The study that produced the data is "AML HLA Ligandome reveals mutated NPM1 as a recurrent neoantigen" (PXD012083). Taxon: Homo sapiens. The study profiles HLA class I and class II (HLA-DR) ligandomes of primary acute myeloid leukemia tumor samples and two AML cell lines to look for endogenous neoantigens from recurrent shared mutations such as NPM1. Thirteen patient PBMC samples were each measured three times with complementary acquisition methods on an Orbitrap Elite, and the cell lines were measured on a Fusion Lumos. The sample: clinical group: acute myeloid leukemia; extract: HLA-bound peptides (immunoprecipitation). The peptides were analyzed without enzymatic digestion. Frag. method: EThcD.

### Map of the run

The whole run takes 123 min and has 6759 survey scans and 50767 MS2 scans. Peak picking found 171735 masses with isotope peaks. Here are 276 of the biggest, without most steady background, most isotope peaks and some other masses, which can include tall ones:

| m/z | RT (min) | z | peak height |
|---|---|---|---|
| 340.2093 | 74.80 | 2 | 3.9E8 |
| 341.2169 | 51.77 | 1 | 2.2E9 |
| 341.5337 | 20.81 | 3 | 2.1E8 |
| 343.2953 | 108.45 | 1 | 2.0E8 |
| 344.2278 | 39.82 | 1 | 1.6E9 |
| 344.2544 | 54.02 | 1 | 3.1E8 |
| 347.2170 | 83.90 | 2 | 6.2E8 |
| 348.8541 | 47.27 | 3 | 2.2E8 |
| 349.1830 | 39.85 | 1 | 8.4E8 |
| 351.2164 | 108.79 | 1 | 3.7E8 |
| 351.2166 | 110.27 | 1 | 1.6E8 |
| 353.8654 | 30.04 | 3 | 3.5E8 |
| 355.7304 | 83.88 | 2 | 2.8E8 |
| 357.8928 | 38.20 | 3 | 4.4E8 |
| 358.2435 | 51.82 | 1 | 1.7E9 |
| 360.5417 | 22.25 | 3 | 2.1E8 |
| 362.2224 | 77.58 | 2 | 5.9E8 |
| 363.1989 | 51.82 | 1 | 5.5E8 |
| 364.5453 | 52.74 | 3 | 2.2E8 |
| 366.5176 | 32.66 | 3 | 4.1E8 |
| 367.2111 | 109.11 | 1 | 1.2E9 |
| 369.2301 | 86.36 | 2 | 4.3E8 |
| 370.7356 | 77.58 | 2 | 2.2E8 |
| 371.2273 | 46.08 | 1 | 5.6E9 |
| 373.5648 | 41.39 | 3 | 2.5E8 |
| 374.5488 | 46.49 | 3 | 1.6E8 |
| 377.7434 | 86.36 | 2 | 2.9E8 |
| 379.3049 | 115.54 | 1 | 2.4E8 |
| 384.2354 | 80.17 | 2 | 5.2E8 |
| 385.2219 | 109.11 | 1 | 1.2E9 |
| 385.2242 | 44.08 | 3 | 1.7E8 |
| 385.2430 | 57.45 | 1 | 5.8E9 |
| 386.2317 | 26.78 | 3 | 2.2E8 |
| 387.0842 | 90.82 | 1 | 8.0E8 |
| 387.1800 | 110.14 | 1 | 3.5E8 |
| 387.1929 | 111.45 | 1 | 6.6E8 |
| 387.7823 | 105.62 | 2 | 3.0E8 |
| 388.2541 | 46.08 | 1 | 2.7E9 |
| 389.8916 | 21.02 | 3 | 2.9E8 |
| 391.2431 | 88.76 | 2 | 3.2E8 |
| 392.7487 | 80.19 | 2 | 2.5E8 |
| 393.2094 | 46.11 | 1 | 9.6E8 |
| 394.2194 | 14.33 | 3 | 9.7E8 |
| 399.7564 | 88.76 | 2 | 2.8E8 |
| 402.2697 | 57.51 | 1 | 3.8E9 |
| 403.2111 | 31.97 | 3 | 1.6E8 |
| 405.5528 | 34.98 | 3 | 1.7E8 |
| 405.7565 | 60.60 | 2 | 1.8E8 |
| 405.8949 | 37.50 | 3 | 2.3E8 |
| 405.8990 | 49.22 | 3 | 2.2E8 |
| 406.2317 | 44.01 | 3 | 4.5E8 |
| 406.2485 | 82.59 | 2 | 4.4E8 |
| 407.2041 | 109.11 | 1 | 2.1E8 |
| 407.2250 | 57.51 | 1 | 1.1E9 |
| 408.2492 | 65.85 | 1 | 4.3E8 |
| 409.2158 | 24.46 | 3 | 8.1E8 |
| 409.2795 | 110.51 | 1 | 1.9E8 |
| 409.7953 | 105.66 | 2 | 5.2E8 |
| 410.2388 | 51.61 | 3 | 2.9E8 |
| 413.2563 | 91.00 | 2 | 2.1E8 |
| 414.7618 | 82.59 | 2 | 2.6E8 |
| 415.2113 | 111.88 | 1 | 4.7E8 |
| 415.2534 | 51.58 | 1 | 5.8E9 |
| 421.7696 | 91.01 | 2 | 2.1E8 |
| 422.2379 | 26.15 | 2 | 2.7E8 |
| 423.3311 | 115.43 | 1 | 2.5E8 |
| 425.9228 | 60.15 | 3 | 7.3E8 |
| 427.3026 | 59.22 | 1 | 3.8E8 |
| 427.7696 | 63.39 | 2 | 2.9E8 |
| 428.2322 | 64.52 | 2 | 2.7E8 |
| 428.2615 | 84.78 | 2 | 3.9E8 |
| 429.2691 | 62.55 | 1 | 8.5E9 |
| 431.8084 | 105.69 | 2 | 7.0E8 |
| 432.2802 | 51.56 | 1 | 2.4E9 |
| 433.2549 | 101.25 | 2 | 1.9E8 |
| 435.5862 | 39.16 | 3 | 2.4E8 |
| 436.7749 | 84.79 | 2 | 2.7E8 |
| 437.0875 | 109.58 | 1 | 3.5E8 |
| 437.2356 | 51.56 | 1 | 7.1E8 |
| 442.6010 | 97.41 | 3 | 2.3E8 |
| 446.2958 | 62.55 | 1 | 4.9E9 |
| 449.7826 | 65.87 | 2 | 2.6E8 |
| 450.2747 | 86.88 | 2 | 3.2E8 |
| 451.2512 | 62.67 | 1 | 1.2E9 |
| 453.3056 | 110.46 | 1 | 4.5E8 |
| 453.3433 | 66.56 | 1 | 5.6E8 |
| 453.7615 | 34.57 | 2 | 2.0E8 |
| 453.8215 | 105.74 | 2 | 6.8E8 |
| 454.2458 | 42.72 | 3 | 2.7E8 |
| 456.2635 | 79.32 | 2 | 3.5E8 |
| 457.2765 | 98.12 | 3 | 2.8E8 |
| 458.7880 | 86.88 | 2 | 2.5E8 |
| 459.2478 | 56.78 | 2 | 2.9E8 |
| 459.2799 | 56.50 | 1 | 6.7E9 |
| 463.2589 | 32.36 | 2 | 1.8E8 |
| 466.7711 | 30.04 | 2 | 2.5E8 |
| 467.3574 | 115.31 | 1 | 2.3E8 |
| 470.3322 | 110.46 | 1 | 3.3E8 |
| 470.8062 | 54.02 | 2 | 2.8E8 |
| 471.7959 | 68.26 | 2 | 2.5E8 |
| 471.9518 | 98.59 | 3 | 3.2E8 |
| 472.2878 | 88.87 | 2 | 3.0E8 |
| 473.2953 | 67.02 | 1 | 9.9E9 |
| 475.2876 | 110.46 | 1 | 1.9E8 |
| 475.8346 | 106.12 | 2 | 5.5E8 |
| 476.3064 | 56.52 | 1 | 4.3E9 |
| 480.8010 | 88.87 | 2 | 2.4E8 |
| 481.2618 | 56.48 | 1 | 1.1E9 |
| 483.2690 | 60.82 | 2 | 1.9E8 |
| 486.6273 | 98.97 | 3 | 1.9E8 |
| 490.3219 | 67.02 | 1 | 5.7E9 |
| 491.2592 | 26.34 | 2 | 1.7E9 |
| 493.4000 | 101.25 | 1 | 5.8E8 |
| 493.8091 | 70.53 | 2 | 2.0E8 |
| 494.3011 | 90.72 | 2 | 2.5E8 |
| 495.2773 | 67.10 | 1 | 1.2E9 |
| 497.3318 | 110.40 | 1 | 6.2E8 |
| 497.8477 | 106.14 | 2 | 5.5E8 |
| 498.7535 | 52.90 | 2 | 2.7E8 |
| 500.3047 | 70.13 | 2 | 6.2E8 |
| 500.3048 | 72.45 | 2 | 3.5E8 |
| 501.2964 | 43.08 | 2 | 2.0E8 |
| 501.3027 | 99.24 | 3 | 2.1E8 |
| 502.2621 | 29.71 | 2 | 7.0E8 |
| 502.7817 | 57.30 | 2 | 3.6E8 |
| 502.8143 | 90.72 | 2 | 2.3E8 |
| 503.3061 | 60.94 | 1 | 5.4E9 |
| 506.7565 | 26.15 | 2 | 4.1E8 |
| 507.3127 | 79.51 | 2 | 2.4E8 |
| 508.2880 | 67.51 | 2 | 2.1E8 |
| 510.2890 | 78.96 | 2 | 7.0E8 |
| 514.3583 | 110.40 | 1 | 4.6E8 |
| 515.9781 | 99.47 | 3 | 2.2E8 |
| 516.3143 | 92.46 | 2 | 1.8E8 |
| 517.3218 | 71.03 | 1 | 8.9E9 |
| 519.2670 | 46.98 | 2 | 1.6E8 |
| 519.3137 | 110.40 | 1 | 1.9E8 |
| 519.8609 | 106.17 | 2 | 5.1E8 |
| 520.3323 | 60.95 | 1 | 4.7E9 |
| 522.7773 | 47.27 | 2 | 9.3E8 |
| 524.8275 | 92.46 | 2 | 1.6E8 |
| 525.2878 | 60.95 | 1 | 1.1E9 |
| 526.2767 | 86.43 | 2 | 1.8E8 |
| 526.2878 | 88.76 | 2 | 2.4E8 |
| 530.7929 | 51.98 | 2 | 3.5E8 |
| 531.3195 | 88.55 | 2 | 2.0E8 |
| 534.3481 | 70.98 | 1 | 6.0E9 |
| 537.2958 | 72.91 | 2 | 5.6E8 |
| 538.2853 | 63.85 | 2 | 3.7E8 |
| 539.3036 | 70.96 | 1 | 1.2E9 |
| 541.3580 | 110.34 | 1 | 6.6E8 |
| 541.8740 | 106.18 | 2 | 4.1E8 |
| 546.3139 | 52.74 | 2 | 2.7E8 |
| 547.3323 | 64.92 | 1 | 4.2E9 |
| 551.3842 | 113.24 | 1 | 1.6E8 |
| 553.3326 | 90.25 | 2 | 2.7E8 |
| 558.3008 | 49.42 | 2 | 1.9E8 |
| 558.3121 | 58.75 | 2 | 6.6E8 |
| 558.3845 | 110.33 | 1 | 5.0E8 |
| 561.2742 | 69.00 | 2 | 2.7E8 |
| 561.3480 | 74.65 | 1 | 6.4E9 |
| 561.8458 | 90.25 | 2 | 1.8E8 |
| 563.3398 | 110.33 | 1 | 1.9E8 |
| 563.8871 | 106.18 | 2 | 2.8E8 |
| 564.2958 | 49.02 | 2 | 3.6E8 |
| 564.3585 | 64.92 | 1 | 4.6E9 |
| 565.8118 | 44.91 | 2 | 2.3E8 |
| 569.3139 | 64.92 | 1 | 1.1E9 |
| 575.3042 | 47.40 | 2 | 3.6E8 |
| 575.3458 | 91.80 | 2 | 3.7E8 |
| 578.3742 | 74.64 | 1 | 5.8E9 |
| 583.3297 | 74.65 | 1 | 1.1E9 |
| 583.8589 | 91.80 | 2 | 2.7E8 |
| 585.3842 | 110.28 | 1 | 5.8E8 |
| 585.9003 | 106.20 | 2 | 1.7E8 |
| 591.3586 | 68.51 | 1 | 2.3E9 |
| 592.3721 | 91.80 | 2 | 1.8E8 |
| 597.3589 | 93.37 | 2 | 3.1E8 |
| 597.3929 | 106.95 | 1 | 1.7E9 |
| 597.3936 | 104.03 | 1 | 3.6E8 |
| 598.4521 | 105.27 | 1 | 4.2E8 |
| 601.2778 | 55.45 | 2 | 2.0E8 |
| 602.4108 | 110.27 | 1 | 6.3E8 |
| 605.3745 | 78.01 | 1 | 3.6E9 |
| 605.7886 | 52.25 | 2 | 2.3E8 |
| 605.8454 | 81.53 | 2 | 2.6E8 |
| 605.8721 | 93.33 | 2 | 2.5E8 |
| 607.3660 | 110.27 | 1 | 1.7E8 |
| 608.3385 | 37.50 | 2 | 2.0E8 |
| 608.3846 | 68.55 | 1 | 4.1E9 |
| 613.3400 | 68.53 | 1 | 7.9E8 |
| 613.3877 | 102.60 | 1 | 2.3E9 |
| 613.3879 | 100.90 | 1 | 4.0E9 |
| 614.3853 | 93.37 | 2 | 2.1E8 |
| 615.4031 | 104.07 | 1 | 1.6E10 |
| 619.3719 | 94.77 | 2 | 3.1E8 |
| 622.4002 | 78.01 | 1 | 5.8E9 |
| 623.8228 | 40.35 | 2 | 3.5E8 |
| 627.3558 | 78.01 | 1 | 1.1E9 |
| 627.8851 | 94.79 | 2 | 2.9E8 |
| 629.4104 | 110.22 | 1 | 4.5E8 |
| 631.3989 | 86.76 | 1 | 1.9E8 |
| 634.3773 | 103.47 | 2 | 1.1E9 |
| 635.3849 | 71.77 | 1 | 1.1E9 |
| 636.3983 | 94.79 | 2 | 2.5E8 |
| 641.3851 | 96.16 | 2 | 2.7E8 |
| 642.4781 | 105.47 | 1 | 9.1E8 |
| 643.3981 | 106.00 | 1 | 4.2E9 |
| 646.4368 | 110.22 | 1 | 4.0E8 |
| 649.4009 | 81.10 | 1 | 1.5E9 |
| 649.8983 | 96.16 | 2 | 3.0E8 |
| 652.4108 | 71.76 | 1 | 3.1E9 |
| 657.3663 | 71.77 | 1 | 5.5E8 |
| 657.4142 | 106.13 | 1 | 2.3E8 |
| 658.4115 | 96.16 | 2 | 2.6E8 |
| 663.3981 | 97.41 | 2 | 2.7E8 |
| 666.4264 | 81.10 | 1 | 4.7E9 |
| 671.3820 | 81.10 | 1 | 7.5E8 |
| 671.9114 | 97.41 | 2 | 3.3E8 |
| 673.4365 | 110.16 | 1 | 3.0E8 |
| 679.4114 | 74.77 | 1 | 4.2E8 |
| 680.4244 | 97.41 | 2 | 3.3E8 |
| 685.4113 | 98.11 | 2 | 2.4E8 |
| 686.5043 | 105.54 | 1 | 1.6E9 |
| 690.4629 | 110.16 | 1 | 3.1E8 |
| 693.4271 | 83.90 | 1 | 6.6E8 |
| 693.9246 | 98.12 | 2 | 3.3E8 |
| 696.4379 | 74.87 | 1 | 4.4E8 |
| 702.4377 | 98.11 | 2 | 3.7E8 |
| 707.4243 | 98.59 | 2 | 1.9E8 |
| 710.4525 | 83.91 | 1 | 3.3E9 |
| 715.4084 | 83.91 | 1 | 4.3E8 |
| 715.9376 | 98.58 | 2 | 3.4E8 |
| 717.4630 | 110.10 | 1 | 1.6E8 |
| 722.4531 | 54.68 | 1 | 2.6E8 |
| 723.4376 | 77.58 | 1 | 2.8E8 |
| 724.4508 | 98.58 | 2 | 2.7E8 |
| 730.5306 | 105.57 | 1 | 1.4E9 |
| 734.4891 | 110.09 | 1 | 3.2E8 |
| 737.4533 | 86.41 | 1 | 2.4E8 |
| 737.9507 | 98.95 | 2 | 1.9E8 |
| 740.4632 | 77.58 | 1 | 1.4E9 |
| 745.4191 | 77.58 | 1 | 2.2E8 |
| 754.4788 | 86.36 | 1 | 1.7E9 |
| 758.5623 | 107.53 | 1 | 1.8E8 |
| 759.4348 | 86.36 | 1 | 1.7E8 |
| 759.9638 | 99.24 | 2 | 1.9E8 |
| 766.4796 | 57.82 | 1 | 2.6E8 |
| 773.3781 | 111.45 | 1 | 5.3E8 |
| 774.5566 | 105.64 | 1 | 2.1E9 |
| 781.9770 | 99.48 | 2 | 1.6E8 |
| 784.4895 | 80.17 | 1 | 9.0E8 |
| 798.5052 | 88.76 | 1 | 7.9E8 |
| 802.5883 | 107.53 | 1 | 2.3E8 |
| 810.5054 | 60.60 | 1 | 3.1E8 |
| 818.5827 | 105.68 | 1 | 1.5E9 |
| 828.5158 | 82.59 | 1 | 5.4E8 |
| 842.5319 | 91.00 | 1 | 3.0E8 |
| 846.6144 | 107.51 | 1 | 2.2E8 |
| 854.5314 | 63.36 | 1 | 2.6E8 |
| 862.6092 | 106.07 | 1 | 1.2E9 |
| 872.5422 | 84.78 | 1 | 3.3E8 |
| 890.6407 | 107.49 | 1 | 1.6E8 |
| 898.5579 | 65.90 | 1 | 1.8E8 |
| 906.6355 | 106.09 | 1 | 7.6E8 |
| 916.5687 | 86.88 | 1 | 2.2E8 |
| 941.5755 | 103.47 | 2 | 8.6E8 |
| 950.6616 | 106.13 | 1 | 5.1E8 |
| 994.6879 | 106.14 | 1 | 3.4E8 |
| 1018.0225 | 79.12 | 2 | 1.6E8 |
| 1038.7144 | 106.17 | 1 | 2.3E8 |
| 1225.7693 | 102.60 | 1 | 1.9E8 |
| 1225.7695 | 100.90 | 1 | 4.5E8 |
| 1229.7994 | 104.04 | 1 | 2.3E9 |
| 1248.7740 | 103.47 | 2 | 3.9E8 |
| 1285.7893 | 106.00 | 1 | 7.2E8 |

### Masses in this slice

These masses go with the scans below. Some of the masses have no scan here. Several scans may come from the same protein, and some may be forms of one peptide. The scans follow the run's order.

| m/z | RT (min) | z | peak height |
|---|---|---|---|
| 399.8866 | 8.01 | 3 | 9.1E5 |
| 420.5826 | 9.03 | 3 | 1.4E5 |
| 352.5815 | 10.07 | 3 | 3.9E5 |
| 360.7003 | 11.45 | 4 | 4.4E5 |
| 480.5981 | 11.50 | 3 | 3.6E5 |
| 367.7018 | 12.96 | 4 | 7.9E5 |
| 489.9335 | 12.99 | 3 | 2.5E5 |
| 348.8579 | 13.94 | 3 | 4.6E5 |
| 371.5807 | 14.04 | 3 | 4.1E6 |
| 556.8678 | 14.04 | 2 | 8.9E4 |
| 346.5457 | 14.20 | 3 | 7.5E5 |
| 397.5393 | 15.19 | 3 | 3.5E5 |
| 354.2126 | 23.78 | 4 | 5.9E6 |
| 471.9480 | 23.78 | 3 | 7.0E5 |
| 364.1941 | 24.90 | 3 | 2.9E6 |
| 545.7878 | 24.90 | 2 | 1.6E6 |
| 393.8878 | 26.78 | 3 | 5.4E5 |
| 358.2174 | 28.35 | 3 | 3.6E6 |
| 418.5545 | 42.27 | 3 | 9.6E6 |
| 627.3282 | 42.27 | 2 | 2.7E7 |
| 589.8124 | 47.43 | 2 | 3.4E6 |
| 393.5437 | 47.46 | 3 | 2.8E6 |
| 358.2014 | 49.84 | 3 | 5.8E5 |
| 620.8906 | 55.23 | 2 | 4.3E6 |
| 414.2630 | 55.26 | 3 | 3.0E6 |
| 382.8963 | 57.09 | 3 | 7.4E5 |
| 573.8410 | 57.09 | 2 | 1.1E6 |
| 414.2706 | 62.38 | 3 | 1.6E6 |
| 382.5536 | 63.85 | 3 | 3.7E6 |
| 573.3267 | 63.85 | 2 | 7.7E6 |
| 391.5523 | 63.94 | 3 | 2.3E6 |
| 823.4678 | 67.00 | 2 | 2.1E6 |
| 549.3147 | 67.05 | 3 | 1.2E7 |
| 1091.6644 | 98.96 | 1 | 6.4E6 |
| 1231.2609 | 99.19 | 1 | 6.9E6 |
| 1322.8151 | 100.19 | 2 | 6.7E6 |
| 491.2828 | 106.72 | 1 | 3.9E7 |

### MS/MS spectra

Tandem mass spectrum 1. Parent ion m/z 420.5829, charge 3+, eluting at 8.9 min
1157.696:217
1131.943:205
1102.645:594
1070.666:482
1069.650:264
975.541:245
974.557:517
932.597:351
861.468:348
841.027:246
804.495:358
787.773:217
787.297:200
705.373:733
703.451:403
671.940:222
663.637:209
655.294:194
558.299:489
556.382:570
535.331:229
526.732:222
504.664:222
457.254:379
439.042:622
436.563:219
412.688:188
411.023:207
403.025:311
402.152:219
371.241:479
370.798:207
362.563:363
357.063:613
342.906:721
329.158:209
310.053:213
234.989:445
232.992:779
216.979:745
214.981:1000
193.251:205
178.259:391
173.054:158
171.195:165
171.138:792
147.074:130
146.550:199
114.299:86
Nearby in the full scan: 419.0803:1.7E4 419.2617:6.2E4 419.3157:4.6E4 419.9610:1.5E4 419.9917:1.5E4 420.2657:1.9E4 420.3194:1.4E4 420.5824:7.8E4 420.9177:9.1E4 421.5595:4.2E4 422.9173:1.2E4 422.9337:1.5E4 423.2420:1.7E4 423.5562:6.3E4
Match: SSHKTFRIKR - confident
Annotation: a2 = 147.074; c3 = 329.158; y8+++ = 362.563; c4 = 457.254; z8++ = 535.331; z4 = 556.382; c5 = 558.299; z5 = 703.451; c6 = 705.373; z6 = 804.495; c7 = 861.468; z7 = 932.597; c8 = 974.557; z8 = 1069.650; z8+H = 1070.666; c9 = 1102.645; z9+H = 1157.696

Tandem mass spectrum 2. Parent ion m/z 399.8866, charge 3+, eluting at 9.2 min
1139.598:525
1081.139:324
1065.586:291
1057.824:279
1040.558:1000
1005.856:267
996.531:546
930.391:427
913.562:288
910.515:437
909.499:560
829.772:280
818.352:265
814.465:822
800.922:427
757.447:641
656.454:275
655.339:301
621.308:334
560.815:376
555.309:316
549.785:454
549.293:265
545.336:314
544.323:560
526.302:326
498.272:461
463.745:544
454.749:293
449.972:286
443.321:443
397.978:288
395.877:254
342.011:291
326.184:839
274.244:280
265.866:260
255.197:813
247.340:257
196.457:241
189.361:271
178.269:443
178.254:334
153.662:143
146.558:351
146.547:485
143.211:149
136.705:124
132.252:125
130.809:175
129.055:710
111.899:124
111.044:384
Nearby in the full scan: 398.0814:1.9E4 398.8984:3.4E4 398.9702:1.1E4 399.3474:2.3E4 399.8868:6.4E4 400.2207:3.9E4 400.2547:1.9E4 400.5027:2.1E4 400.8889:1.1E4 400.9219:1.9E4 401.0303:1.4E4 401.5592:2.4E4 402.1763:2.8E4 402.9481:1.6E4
Match: SVSRPGRGEPR - confident
Annotation: z8++ = 454.749; b9++ = 463.745; z9++ = 498.272; c5 = 544.323; z6 = 655.339; c7 = 757.447; c8 = 814.465; z8+H = 909.499; z9+H = 996.531; c10 = 1040.558

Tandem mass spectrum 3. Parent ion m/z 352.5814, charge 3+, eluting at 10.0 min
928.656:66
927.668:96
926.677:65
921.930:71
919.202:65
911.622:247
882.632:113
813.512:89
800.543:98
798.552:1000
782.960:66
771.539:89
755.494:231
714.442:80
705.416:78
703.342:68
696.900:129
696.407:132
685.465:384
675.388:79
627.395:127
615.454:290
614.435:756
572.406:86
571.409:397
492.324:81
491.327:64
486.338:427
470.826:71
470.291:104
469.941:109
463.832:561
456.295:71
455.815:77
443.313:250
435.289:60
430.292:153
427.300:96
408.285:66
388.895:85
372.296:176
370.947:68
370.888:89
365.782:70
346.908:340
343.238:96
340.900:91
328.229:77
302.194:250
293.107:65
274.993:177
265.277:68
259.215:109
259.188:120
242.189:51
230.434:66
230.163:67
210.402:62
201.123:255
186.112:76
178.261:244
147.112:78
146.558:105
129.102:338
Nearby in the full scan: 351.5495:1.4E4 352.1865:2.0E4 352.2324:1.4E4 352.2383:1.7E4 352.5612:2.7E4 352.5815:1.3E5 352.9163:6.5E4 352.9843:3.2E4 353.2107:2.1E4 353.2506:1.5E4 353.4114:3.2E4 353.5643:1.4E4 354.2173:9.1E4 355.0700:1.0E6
Match: KLLNKAIKK - confident
Annotation: y1-H2O = 129.102; y1 = 147.112; b2 = 242.189; z2 = 259.188; c2 = 259.215; c6++ = 343.238; parent-NH3+++ = 346.908; c3 = 372.296; z4 = 443.313; y8-NH3++ = 455.815; c8++ = 463.832; c4 = 486.338; z5 = 571.409; c5 = 614.435; c6 = 685.465; c7 = 798.552; z8 = 911.622

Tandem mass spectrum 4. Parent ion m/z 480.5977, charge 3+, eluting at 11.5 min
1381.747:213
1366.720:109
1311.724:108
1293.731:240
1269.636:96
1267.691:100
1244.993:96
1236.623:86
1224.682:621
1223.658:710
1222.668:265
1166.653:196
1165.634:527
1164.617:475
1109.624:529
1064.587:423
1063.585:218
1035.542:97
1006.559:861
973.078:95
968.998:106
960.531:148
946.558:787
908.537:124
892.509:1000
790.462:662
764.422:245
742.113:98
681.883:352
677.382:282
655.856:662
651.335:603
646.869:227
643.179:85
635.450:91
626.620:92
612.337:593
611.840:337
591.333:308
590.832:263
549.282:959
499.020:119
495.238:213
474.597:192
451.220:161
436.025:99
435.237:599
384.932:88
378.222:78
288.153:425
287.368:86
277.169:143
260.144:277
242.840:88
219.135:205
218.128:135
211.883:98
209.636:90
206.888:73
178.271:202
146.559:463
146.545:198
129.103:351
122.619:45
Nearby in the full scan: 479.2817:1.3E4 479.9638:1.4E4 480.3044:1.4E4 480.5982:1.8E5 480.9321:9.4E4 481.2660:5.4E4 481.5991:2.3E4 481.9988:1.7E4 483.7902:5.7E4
Match: MKTGNKIRYNSK - confident
Annotation: y1-H2O = 129.103; z2 = 218.128; z2+H = 219.135; b2 = 260.144; c2 = 277.169; c3 = 378.222; c4 = 435.237; parent-H2O+++ = 474.597; z4 = 495.238; c5 = 549.282; y10++ = 590.832; y10++ iso1 = 591.333; c10++ = 612.337; z11++ = 646.869; z5 = 651.335; c11++ = 655.856; c6 = 677.382; z6 = 764.422; c7 = 790.462; z7 = 892.509; y7 = 908.537; c8 = 946.558; z8 = 1006.559; z9 = 1063.585; z9+H = 1064.587; c9 = 1109.624; z10 = 1164.617; z10+H = 1165.634; c10-H = 1222.668; c10 = 1223.658; z11+H = 1293.731

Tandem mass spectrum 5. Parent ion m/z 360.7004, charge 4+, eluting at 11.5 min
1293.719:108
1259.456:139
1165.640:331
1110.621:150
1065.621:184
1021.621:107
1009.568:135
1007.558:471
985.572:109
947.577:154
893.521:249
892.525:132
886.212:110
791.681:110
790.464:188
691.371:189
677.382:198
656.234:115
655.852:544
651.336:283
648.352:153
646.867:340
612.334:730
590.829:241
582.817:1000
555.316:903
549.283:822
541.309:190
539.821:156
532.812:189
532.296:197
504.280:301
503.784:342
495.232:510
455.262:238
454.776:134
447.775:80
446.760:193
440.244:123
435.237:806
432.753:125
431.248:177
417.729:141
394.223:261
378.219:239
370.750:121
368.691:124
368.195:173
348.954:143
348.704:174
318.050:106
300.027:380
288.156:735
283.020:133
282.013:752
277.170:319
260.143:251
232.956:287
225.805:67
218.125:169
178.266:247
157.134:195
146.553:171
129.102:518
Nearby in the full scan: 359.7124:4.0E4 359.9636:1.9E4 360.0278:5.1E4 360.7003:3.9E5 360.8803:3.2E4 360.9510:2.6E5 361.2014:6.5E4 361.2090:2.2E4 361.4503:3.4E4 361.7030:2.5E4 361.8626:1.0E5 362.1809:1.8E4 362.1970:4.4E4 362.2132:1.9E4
The same neutral mass as scan 4, in a different charge state and at about the same time. Shared peaks include that scan's c10++, c11++, y10++, z2, z4, z5, z7 and z11++.
Match: MKTGNKIRYNSK - confident
Annotation: y1-H2O = 129.102; z2 = 218.125; b2 = 260.143; c2 = 277.170; c3 = 378.219; y10+++ = 394.223; c4 = 435.237; z7++ = 446.760; y7++ = 454.776; z4 = 495.232; z8++ = 503.784; z9++ = 532.296; c5 = 549.283; c9++ = 555.316; z10++ = 582.817; y10++ = 590.829; c10++ = 612.334; z11++ = 646.867; z5 = 651.336; c11++ = 655.852; c6 = 677.382; c7 = 790.464; z7 = 892.525; z7+H = 893.521; z10+H = 1165.640

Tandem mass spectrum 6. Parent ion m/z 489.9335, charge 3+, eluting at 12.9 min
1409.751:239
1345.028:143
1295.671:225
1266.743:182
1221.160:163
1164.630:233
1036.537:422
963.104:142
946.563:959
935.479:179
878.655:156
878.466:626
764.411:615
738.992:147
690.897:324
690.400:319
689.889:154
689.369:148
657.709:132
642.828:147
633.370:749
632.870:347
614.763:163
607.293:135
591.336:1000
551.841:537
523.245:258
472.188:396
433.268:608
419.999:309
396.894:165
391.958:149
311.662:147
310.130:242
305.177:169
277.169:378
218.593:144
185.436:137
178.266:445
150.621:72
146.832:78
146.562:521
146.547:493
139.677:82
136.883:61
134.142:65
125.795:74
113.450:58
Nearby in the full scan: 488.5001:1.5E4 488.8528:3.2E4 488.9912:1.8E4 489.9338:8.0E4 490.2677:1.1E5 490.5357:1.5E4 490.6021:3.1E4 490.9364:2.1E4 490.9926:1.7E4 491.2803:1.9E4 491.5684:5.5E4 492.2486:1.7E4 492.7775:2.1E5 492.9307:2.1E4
Match: RMKTGNKIRYNS - confident
Annotation: c2 = 305.177; c3 = 433.268; z4 = 523.245; c9++ = 551.841; c5 = 591.336; c10++ = 633.370; c11++ = 690.400; c11++ iso1 = 690.897; z6 = 764.411; z7 = 878.466; z8 = 935.479; c8 = 946.563; z9 = 1036.537; z10 = 1164.630; z11 = 1295.671

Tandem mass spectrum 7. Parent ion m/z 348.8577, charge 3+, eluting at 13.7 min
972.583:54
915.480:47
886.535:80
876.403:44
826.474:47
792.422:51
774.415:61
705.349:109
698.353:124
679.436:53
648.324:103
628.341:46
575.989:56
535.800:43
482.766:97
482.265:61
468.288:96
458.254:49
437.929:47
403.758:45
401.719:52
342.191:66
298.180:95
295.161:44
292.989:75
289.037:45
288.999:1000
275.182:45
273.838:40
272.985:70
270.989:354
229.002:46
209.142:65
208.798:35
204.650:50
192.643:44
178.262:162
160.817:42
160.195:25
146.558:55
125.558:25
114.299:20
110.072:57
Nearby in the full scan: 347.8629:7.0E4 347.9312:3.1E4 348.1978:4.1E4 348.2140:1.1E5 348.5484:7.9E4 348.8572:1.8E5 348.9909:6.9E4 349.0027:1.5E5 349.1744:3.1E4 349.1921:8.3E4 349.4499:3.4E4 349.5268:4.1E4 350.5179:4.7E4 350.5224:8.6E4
Match: HVQHEGLPK - probable
Annotation: imm(H) = 110.072; a2 = 209.142; c5 = 648.324; c6 = 705.349; z7 = 792.422; c8 = 915.480

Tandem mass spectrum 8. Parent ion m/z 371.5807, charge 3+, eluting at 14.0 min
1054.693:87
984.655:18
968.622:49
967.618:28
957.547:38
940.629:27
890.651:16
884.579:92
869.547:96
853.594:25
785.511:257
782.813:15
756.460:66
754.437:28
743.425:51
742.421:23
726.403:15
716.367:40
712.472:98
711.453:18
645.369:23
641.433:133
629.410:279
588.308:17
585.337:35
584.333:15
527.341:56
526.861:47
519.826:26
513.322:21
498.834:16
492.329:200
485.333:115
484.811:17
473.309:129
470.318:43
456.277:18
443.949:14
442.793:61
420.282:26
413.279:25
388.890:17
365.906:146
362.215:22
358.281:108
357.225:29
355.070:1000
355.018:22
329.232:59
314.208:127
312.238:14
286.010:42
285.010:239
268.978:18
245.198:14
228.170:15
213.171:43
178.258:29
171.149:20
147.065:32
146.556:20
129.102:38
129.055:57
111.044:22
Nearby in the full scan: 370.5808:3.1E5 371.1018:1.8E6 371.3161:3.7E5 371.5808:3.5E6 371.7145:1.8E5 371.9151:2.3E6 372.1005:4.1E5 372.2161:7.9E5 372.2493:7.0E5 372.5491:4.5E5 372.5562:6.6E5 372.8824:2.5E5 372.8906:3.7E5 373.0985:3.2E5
Match: KVLDRRVVK - confident
Annotation: y1-H2O = 129.102; b2 = 228.170; c2 = 245.198; z3 = 329.232; c3 = 358.281; parent-NH3+++ = 365.906; c7++ = 442.793; b4 = 456.277; c4 = 473.309; z8++ = 484.811; z4 = 485.333; c8++ = 492.329; c5 = 629.410; z5 = 641.433; z6 = 756.460; c6 = 785.511; z7 = 869.547; c7 = 884.579; z8 = 968.622

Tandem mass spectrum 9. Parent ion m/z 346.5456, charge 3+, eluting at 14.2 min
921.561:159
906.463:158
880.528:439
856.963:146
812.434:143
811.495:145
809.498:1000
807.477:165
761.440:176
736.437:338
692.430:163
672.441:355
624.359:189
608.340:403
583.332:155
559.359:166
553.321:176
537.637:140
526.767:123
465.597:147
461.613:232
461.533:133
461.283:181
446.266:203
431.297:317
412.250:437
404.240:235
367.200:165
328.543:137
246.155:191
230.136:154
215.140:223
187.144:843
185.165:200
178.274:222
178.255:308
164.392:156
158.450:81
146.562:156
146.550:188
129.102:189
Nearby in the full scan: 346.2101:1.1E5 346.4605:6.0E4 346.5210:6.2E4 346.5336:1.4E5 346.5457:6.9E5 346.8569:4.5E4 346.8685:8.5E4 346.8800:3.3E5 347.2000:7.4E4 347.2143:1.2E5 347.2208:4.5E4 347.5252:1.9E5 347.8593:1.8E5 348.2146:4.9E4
Match: TIAKAGIHAR - confident
Annotation: a2 = 187.144; b2 = 215.140; z2 = 230.136; y2 = 246.155; z3 = 367.200; z8++ = 404.240; y8++ = 412.250; c4 = 431.297; y5 = 553.321; c6 = 559.359; z6 = 608.340; y6 = 624.359; c7 = 672.441; z7 = 736.437; z8 = 807.477; c8 = 809.498; c9 = 880.528; z9+H = 921.561

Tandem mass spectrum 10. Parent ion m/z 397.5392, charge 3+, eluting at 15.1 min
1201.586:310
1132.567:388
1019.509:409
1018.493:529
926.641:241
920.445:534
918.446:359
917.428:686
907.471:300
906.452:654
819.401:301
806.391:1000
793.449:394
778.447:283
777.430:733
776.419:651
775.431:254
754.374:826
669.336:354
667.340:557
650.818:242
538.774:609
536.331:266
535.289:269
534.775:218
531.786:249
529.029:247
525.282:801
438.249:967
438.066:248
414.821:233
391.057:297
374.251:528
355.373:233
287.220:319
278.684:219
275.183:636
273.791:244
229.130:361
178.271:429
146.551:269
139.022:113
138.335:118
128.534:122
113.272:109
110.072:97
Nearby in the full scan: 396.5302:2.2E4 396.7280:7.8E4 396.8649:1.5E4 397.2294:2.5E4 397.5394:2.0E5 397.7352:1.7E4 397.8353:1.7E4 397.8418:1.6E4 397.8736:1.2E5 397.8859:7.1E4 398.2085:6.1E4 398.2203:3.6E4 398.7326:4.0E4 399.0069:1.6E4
Match: RTYSSGHNRL - confident
Annotation: imm(H) = 110.072; c2 = 275.183; c3 = 438.249; c4 = 525.282; c9++ = 538.774; z6 = 667.340; c6 = 669.336; z7 = 754.374; c7 = 806.391; z8 = 917.428; z8+H = 918.446; c8 = 920.445; z9 = 1018.493

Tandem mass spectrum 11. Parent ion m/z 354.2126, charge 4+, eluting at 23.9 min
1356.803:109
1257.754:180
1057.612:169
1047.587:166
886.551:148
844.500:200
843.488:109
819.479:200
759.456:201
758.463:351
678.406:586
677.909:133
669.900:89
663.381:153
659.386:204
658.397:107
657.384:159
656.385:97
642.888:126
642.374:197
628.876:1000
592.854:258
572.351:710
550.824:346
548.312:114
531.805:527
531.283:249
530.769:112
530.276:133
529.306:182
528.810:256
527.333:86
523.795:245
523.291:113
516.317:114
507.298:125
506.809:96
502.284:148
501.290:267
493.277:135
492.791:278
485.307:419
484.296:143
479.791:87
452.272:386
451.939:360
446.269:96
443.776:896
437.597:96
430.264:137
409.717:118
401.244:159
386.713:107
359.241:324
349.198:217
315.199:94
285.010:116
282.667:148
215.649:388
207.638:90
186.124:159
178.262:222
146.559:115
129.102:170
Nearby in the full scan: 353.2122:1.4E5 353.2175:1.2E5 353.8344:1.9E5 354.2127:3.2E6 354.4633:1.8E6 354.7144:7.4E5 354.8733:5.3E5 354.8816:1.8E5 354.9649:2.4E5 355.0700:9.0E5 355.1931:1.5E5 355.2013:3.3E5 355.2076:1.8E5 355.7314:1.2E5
Match: NVKNVSVKDVRR - confident
Annotation: a2 = 186.124; z3++ = 207.638; y3++ = 215.649; z2 = 315.199; c3 = 359.241; y7++ = 430.264; c8++ = 443.776; y8++ = 479.791; c9++ = 501.290; z9++ = 528.810; z4 = 529.306; c10++ = 550.824; c5 = 572.351; z10++ = 592.854; c11++ = 628.876; y5-NH3 = 656.385; z5 = 657.384; z5+H = 658.397; c6 = 659.386; c7 = 758.463; z7 = 843.488; z7+H = 844.500; c8 = 886.551; z9+H = 1057.612

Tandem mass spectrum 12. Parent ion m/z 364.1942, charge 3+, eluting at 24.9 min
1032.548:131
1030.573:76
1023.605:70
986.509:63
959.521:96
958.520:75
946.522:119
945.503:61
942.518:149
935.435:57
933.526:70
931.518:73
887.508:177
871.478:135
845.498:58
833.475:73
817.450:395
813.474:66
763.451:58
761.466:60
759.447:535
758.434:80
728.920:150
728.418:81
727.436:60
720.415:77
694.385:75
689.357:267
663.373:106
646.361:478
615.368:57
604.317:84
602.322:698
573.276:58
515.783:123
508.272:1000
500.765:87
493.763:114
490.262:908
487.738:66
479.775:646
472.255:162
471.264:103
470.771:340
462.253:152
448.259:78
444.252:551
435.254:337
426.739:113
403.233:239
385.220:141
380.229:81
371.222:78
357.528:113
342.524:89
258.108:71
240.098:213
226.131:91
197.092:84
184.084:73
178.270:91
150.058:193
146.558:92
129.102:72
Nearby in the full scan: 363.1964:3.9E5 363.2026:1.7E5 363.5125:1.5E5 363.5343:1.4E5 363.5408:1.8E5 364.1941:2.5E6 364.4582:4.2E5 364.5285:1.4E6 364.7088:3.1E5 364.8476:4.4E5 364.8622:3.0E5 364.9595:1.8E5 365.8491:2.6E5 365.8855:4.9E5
Match: EQKSRIQAM - confident
Annotation: y1 = 150.058; b2-H2O = 240.098; b2 = 258.108; c6++ = 380.229; c3 = 403.233; b7-H2O++ = 426.739; c7++ = 444.252; b8-H2O++ = 462.253; b8++ = 471.264; y8-H2O++ = 472.255; c8++ = 479.775; c4 = 490.262; z5 = 602.322; c5 = 646.361; z6 = 689.357; c6 = 759.447; z7 = 817.450; y7 = 833.475; c7 = 887.508; z8 = 945.503; z8+H = 946.522

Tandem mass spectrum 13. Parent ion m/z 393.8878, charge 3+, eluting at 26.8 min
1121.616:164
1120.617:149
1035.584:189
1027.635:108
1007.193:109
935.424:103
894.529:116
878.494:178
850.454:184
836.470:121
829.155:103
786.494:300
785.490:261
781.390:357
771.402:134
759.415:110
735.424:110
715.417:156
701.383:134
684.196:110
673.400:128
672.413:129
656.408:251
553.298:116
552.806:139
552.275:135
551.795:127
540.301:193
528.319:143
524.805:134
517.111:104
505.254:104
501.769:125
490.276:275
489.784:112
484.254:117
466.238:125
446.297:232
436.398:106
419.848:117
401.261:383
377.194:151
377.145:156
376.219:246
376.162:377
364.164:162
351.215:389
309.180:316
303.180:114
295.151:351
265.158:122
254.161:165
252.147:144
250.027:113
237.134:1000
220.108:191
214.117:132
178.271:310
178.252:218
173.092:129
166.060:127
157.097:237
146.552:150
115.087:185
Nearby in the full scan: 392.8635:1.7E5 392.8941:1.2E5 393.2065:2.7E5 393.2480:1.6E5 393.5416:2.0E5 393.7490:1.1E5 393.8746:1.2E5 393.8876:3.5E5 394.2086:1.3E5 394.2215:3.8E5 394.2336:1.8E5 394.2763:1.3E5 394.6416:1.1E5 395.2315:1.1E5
Match: ERYLRDKTV - probable
Annotation: c2 = 303.180; c3 = 466.238; c7++ = 489.784; c8++ = 540.301; b5-NH3 = 701.383; z6 = 715.417; c5 = 735.424; c6 = 850.454; z7 = 878.494

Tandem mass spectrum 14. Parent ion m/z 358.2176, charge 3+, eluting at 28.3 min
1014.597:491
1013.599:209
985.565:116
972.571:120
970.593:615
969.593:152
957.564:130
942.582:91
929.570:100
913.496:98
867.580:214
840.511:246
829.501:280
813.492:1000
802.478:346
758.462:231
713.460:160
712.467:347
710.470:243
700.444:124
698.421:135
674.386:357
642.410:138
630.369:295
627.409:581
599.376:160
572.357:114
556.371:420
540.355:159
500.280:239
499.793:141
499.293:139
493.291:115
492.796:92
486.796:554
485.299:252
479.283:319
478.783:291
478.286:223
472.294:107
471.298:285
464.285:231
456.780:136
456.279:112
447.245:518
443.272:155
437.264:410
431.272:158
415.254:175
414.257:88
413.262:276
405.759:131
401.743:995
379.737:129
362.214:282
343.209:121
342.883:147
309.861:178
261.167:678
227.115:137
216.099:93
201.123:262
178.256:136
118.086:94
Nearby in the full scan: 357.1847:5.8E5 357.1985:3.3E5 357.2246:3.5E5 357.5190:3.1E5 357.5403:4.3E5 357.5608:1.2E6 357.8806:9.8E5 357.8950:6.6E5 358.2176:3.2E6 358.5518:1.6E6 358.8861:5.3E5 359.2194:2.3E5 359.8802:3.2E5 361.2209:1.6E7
Match: SRWARKAVV - confident
Annotation: y1 = 118.086; b2-NH3 = 227.115; c2 = 261.167; c6++ = 401.743; y7++ = 415.254; c7++ = 437.264; c3 = 447.245; b8++ = 478.286; z8++ = 485.299; c8++ = 486.796; z5 = 556.371; z6 = 627.409; c5 = 674.386; c6 = 802.478; z7 = 813.492; y7 = 829.501; z8 = 969.593; z8+H = 970.593; c8 = 972.571

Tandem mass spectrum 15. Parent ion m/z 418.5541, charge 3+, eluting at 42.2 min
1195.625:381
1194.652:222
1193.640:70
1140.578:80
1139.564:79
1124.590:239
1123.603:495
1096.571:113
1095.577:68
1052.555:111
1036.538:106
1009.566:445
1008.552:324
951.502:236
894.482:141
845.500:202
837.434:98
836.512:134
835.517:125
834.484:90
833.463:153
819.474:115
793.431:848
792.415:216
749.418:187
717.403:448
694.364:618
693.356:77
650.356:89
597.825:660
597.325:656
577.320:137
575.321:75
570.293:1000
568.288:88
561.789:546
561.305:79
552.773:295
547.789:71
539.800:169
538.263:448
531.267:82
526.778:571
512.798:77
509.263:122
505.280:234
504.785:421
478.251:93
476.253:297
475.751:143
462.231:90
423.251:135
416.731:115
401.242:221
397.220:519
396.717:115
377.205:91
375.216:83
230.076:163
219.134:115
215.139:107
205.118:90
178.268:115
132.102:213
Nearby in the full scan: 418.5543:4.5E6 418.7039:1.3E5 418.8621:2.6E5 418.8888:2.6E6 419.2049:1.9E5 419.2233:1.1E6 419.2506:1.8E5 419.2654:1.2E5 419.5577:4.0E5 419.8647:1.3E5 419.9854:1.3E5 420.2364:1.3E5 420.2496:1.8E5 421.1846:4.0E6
Match: DNYKRVTGTSL - confident
Annotation: y1 = 132.102; y2 = 219.134; b2 = 230.076; y4 = 377.205; c6++ = 397.220; z8++ = 423.251; z5 = 462.231; c8++ = 476.253; y5 = 478.251; z9++ = 504.785; b9-H2O++ = 509.263; y9++ = 512.798; c9++ = 526.778; c4 = 538.263; b10-H2O++ = 552.773; z6 = 561.305; b10++ = 561.789; c10++ = 570.293; y6 = 577.320; c5-H = 693.356; c5 = 694.364; z7 = 717.403; c6 = 793.431; z8 = 845.500; c7 = 894.482; c8 = 951.502; z9 = 1008.552; z9+H = 1009.566; c9 = 1052.555; c10 = 1139.564

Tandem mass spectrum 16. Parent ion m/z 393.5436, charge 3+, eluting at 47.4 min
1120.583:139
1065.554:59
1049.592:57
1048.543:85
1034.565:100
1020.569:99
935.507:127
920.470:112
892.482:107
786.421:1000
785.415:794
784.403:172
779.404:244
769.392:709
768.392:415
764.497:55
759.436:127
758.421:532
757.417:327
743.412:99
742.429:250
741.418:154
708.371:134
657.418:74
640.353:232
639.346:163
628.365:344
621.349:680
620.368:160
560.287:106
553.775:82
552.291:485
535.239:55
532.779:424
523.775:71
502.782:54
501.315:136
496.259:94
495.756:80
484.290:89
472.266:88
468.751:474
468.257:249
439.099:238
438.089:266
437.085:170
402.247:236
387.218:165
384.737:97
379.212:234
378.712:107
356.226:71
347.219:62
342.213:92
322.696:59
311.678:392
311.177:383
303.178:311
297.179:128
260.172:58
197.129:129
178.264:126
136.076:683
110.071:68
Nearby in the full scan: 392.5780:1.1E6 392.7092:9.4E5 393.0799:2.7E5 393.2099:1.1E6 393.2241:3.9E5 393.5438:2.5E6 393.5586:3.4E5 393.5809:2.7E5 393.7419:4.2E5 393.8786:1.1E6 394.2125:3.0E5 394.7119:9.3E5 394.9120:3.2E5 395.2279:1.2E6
Match: ELYERAREL - confident
Annotation: imm(Y) = 136.076; y5++ = 322.696; z6++ = 379.212; y6++ = 387.218; c7++ = 468.257; y7++ = 468.751; z4 = 472.266; c8++ = 532.779; b4 = 535.239; z5 = 628.365; c5 = 708.371; z6 = 757.417; z6+H = 758.421; c6 = 779.404; z7 = 920.470; c7 = 935.507; z8+H = 1034.565; y8 = 1049.592

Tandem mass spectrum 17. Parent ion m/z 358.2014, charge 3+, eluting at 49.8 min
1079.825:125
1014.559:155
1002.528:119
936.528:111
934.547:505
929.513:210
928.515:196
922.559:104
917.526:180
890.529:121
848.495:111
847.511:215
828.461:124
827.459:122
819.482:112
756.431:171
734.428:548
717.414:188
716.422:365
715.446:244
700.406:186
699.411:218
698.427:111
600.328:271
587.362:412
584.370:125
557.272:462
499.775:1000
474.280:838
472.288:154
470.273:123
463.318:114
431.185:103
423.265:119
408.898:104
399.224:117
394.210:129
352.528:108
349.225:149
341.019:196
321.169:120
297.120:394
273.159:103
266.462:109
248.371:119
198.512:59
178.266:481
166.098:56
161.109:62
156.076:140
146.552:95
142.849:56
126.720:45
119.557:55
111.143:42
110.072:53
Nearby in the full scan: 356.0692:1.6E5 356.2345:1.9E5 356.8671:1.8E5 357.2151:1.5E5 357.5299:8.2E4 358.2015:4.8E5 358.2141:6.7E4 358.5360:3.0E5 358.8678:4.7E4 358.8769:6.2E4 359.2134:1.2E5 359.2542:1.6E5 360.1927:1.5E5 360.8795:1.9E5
Match: QTARLFLSH - confident
Annotation: imm(H) = 110.072; y1 = 156.076; a3 = 273.159; parent-NH3+++ = 352.528; c4 = 474.280; c5 = 587.362; z5 = 600.328; b6 = 717.414; c6 = 734.428; z6 = 756.431; z7 = 827.459; z7 iso1 = 828.461; c7 = 847.511; b8 = 917.526; z8 = 928.515; z8 iso1 = 929.513; c8 = 934.547

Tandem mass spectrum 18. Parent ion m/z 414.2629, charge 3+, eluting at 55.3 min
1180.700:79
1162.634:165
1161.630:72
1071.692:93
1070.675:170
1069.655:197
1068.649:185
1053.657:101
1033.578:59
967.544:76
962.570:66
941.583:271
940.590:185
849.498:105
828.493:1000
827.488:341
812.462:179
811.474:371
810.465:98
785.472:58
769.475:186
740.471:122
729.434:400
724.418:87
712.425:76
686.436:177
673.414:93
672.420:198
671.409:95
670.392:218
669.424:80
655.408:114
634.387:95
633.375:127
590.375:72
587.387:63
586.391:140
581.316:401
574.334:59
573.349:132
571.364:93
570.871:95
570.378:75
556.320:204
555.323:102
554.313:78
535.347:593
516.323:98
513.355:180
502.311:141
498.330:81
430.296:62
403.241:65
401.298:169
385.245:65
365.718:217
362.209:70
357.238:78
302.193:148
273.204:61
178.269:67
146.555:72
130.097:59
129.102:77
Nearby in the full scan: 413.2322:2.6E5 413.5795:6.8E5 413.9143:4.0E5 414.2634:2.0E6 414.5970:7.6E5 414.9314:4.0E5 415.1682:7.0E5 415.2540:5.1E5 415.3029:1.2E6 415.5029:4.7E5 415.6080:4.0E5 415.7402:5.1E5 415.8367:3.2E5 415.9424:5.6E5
Match: RQTVAVGVIKAV - confident
Annotation: c2 = 302.193; c3 = 403.241; y4 = 430.296; c4 = 502.311; z5 = 513.355; c10++ = 535.347; b5 = 556.320; z6 = 570.378; c11++ = 570.871; c5 = 573.349; y6 = 586.391; c6-H = 671.409; c6 = 672.420; c7 = 729.434; z8 = 740.471; b8 = 811.474; c8 = 828.493; z10 = 940.590; c9 = 941.583; z11 = 1068.649; z11+H = 1069.655

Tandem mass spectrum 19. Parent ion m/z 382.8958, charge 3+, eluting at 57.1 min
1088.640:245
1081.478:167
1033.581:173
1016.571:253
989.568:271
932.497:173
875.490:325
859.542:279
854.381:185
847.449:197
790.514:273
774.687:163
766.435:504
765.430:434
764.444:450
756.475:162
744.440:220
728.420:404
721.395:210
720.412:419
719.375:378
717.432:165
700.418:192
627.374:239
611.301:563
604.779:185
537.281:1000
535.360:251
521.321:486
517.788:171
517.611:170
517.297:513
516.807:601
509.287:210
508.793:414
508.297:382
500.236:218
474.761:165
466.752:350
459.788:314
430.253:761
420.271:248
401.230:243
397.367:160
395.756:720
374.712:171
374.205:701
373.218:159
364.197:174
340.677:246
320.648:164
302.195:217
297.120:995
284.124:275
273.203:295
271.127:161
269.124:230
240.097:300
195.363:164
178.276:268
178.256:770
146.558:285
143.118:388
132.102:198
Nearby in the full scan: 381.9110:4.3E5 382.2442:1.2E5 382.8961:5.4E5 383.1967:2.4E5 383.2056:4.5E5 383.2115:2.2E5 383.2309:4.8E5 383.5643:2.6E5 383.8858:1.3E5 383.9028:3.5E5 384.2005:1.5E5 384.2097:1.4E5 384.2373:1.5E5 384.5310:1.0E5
Match: VRFTRIQNL - confident
Annotation: y1 = 132.102; c2 = 273.203; y3 = 374.205; c6++ = 395.756; c3 = 420.271; c7++ = 459.788; b8++ = 508.297; c8++ = 516.807; c4 = 521.321; z5 = 627.374; z6 = 728.420; y6 = 744.440; c6 = 790.514; z7 = 875.490

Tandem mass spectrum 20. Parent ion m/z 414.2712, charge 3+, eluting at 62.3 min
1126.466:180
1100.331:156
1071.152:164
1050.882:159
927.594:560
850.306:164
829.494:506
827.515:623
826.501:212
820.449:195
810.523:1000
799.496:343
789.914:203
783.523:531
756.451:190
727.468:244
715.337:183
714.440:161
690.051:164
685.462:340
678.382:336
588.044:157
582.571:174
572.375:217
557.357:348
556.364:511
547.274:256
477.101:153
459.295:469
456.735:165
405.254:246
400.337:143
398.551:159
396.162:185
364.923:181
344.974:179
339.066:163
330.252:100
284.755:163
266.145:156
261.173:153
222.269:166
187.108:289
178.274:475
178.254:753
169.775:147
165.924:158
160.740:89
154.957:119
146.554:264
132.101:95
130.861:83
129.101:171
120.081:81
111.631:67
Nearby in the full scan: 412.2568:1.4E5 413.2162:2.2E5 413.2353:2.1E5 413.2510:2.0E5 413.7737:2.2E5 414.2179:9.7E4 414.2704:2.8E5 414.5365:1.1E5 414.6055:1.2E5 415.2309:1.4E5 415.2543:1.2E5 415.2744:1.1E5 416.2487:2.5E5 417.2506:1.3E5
Match: DVVKLLNKAIK - confident
Annotation: y1-H2O = 129.101; a2 = 187.108; c4 = 459.295; c10++ = 556.364; z5 = 557.357; c5 = 572.375; c6 = 685.462; z7 = 783.523; c7 = 799.496; c8 = 927.594

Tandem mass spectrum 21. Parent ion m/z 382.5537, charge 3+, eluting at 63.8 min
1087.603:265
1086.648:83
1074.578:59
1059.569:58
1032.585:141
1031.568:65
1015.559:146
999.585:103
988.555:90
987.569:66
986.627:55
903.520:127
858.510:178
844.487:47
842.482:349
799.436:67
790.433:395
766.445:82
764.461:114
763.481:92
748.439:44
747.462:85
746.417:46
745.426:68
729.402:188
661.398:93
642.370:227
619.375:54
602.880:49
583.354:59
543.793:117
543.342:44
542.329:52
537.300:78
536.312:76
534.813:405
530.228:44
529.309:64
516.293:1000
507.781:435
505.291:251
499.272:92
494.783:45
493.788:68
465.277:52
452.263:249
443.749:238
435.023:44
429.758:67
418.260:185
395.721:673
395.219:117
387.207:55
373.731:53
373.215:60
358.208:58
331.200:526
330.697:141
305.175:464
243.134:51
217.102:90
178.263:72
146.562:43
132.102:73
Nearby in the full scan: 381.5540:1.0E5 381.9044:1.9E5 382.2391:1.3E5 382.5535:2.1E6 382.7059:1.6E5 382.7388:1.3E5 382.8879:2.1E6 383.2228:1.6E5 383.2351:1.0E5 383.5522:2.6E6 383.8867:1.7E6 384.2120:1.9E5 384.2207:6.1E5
Match: MRLSRELQL - confident
Annotation: y1 = 132.102; y2-NH3 = 243.134; c2 = 305.175; c5++ = 331.200; y6++ = 373.215; b6++ = 387.207; c6++ = 395.721; c3 = 418.260; y7++ = 429.758; b7++ = 443.749; c7++ = 452.263; b8-NH3++ = 499.272; c4 = 505.291; b8++ = 507.781; c8++ = 516.293; z5 = 642.370; c5 = 661.398; z6 = 729.402; y6 = 745.426; c6 = 790.433; z7 = 842.482; y7 = 858.510; c7 = 903.520; c8 = 1031.568

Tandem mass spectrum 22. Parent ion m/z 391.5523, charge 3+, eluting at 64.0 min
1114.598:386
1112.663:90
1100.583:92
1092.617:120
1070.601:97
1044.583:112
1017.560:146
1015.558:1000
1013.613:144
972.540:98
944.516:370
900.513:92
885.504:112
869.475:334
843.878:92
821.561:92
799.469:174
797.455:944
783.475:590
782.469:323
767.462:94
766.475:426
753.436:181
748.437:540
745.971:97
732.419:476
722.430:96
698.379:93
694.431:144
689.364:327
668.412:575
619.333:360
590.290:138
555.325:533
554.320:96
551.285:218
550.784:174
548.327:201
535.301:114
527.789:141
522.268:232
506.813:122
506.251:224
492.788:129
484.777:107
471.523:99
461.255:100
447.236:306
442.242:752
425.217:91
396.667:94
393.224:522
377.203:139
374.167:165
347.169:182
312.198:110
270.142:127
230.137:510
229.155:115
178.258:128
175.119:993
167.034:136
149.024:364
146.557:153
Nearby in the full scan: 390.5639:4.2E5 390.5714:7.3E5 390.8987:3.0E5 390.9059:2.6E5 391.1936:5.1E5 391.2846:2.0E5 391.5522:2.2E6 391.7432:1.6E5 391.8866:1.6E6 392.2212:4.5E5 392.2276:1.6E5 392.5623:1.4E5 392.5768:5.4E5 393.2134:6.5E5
Match: STVHLIEFAR - confident
Annotation: y1 = 175.119; z2 = 230.137; b3-H2O = 270.142; z3 = 377.203; y3 = 393.224; b4 = 425.217; c4 = 442.242; z8++ = 484.777; y8++ = 492.788; z4 = 506.251; y4 = 522.268; z9++ = 535.301; c5-H = 554.320; c5 = 555.325; z5 = 619.333; c6 = 668.412; z6 = 732.419; y6 = 748.437; c7 = 797.455; z7 = 869.475; y7 = 885.504; c8 = 944.516; c9 = 1015.558; z9+H = 1070.601

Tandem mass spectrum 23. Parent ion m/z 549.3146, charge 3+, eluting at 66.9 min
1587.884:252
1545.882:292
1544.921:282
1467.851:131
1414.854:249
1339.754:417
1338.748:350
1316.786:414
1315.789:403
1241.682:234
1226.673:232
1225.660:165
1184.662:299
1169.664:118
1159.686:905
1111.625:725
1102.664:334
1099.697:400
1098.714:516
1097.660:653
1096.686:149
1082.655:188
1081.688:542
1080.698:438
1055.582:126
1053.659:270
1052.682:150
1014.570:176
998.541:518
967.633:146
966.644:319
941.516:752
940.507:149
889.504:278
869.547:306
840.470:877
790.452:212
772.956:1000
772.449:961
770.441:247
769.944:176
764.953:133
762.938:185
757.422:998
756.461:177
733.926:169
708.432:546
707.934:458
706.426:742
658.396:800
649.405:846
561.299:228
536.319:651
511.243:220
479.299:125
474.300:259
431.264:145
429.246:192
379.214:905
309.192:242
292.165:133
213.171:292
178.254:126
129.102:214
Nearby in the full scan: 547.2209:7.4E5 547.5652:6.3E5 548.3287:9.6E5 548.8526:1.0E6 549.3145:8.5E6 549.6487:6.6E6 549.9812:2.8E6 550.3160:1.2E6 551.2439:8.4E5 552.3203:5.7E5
Match: YKIGGIGTVPVGRVET - confident
Annotation: b2 = 292.165; c2 = 309.192; y7++ = 379.214; c4 = 479.299; c5 = 536.319; y5 = 561.299; c6 = 649.405; c13++ = 658.396; c7 = 706.426; c14++ = 707.934; c14++ iso1 = 708.432; z15++ = 733.926; y7 = 757.422; c15++ = 772.449; c15++ iso1 = 772.956; b8 = 790.452; z8 = 840.470; y9-NH3 = 940.507; z9 = 941.516; z10 = 998.541; c11 = 1102.664; z11 = 1111.625; c12 = 1159.686; y12 = 1184.662; z13 = 1225.660; z13+H = 1226.673; y13 = 1241.682; c13 = 1315.789; c13 iso1 = 1316.786; z14 = 1338.748; z14+H = 1339.754; c14 = 1414.854; z15+H = 1467.851

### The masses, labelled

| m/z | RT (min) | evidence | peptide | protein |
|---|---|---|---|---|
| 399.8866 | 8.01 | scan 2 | SVSRPGRGEPR | HLA-B (or a close relative) |
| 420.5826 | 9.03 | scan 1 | SSHKTFRIKR | RPL39 |
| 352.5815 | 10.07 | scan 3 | KLLNKAIKK | HK1 |
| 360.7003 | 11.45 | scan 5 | MKTGNKIRYNSK | RPL39 (or a close relative) |
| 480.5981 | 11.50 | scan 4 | MKTGNKIRYNSK | RPL39 (or a close relative) |
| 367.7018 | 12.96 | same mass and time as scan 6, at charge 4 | RMKTGNKIRYNS | RPL39 (or a close relative) |
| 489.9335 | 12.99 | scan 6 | RMKTGNKIRYNS | RPL39 (or a close relative) |
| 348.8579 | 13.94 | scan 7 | HVQHEGLPK | HLA-B (or a close relative) |
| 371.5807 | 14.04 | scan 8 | KVLDRRVVK | CBX1 (or a close relative) |
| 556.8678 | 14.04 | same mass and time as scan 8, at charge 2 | KVLDRRVVK | CBX1 (or a close relative) |
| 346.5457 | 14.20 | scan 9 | TIAKAGIHAR | MCM3 |
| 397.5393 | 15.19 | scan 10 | RTYSSGHNRL | SUZ12 |
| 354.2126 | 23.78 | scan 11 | NVKNVSVKDVRR | EEF1A1 |
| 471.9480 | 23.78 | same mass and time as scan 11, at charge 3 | NVKNVSVKDVRR | EEF1A1 |
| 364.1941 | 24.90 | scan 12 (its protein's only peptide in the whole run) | EQKSRIQAM | ARL6IP4 (rests on one peptide) |
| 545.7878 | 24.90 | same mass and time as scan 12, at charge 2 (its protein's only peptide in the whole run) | EQKSRIQAM | ARL6IP4 (rests on one peptide) |
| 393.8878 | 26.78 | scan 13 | ERYLRDKTV | TRAF3IP2 |
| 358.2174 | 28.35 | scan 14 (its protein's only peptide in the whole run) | SRWARKAVV | MESD (rests on one peptide) |
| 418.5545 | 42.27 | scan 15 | DNYKRVTGTSL | PANK2 (or a close relative) |
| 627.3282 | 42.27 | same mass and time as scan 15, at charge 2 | DNYKRVTGTSL | PANK2 (or a close relative) |
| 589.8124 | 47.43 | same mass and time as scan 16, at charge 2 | ELYERAREL | LAS1L |
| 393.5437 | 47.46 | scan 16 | ELYERAREL | LAS1L |
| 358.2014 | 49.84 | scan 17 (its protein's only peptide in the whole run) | QTARLFLSH | RALGAPB (rests on one peptide) |
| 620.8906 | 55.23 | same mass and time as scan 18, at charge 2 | RQTVAVGVIKAV | EEF1A1 (or a close relative) |
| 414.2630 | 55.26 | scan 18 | RQTVAVGVIKAV | EEF1A1 (or a close relative) |
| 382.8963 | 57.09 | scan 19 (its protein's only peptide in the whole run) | VRFTRIQNL | ZBTB44 (rests on one peptide) |
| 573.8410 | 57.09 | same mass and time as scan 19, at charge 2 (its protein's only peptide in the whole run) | VRFTRIQNL | ZBTB44 (rests on one peptide) |
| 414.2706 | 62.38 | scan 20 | DVVKLLNKAIK | HK1 |
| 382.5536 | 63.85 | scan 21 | MRLSRELQL | IQCB1 |
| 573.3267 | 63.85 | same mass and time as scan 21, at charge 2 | MRLSRELQL | IQCB1 |
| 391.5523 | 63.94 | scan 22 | STVHLIEFAR | PLIN2 |
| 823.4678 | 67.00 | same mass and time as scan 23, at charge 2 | YKIGGIGTVPVGRVET | EEF1A1 (or a close relative) |
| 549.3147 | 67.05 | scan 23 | YKIGGIGTVPVGRVET | EEF1A1 (or a close relative) |
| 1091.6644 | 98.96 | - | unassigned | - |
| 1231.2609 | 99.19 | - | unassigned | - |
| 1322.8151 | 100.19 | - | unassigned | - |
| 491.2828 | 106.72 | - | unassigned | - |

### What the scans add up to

- Scans 1, 4, 5 and 6: 3 peptides of Large ribosomal subunit protein eL39 (RPL39, P62891). These scans cover residues 2-11 and 28-40 of its 51 residues. 2 of the peptides could also come from a close relative.
- Scans 2 and 7: 2 peptides of HLA class I histocompatibility antigen, B alpha chain (HLA-B, P01889). These scans cover residues 35-45 and 284-292 of its 362 residues. Each could also come from a close relative.
- Scans 3 and 20: 2 peptides of Hexokinase-1 (HK1, P19367). These scans cover residues 184-195 of its 917 residues.
- Scans 11, 18 and 23: 3 peptides of Elongation factor 1-alpha 1 (EEF1A1, P68104). These scans cover residues 254-269, 311-322 and 430-441 of its 462 residues. 2 of the peptides could also come from a close relative.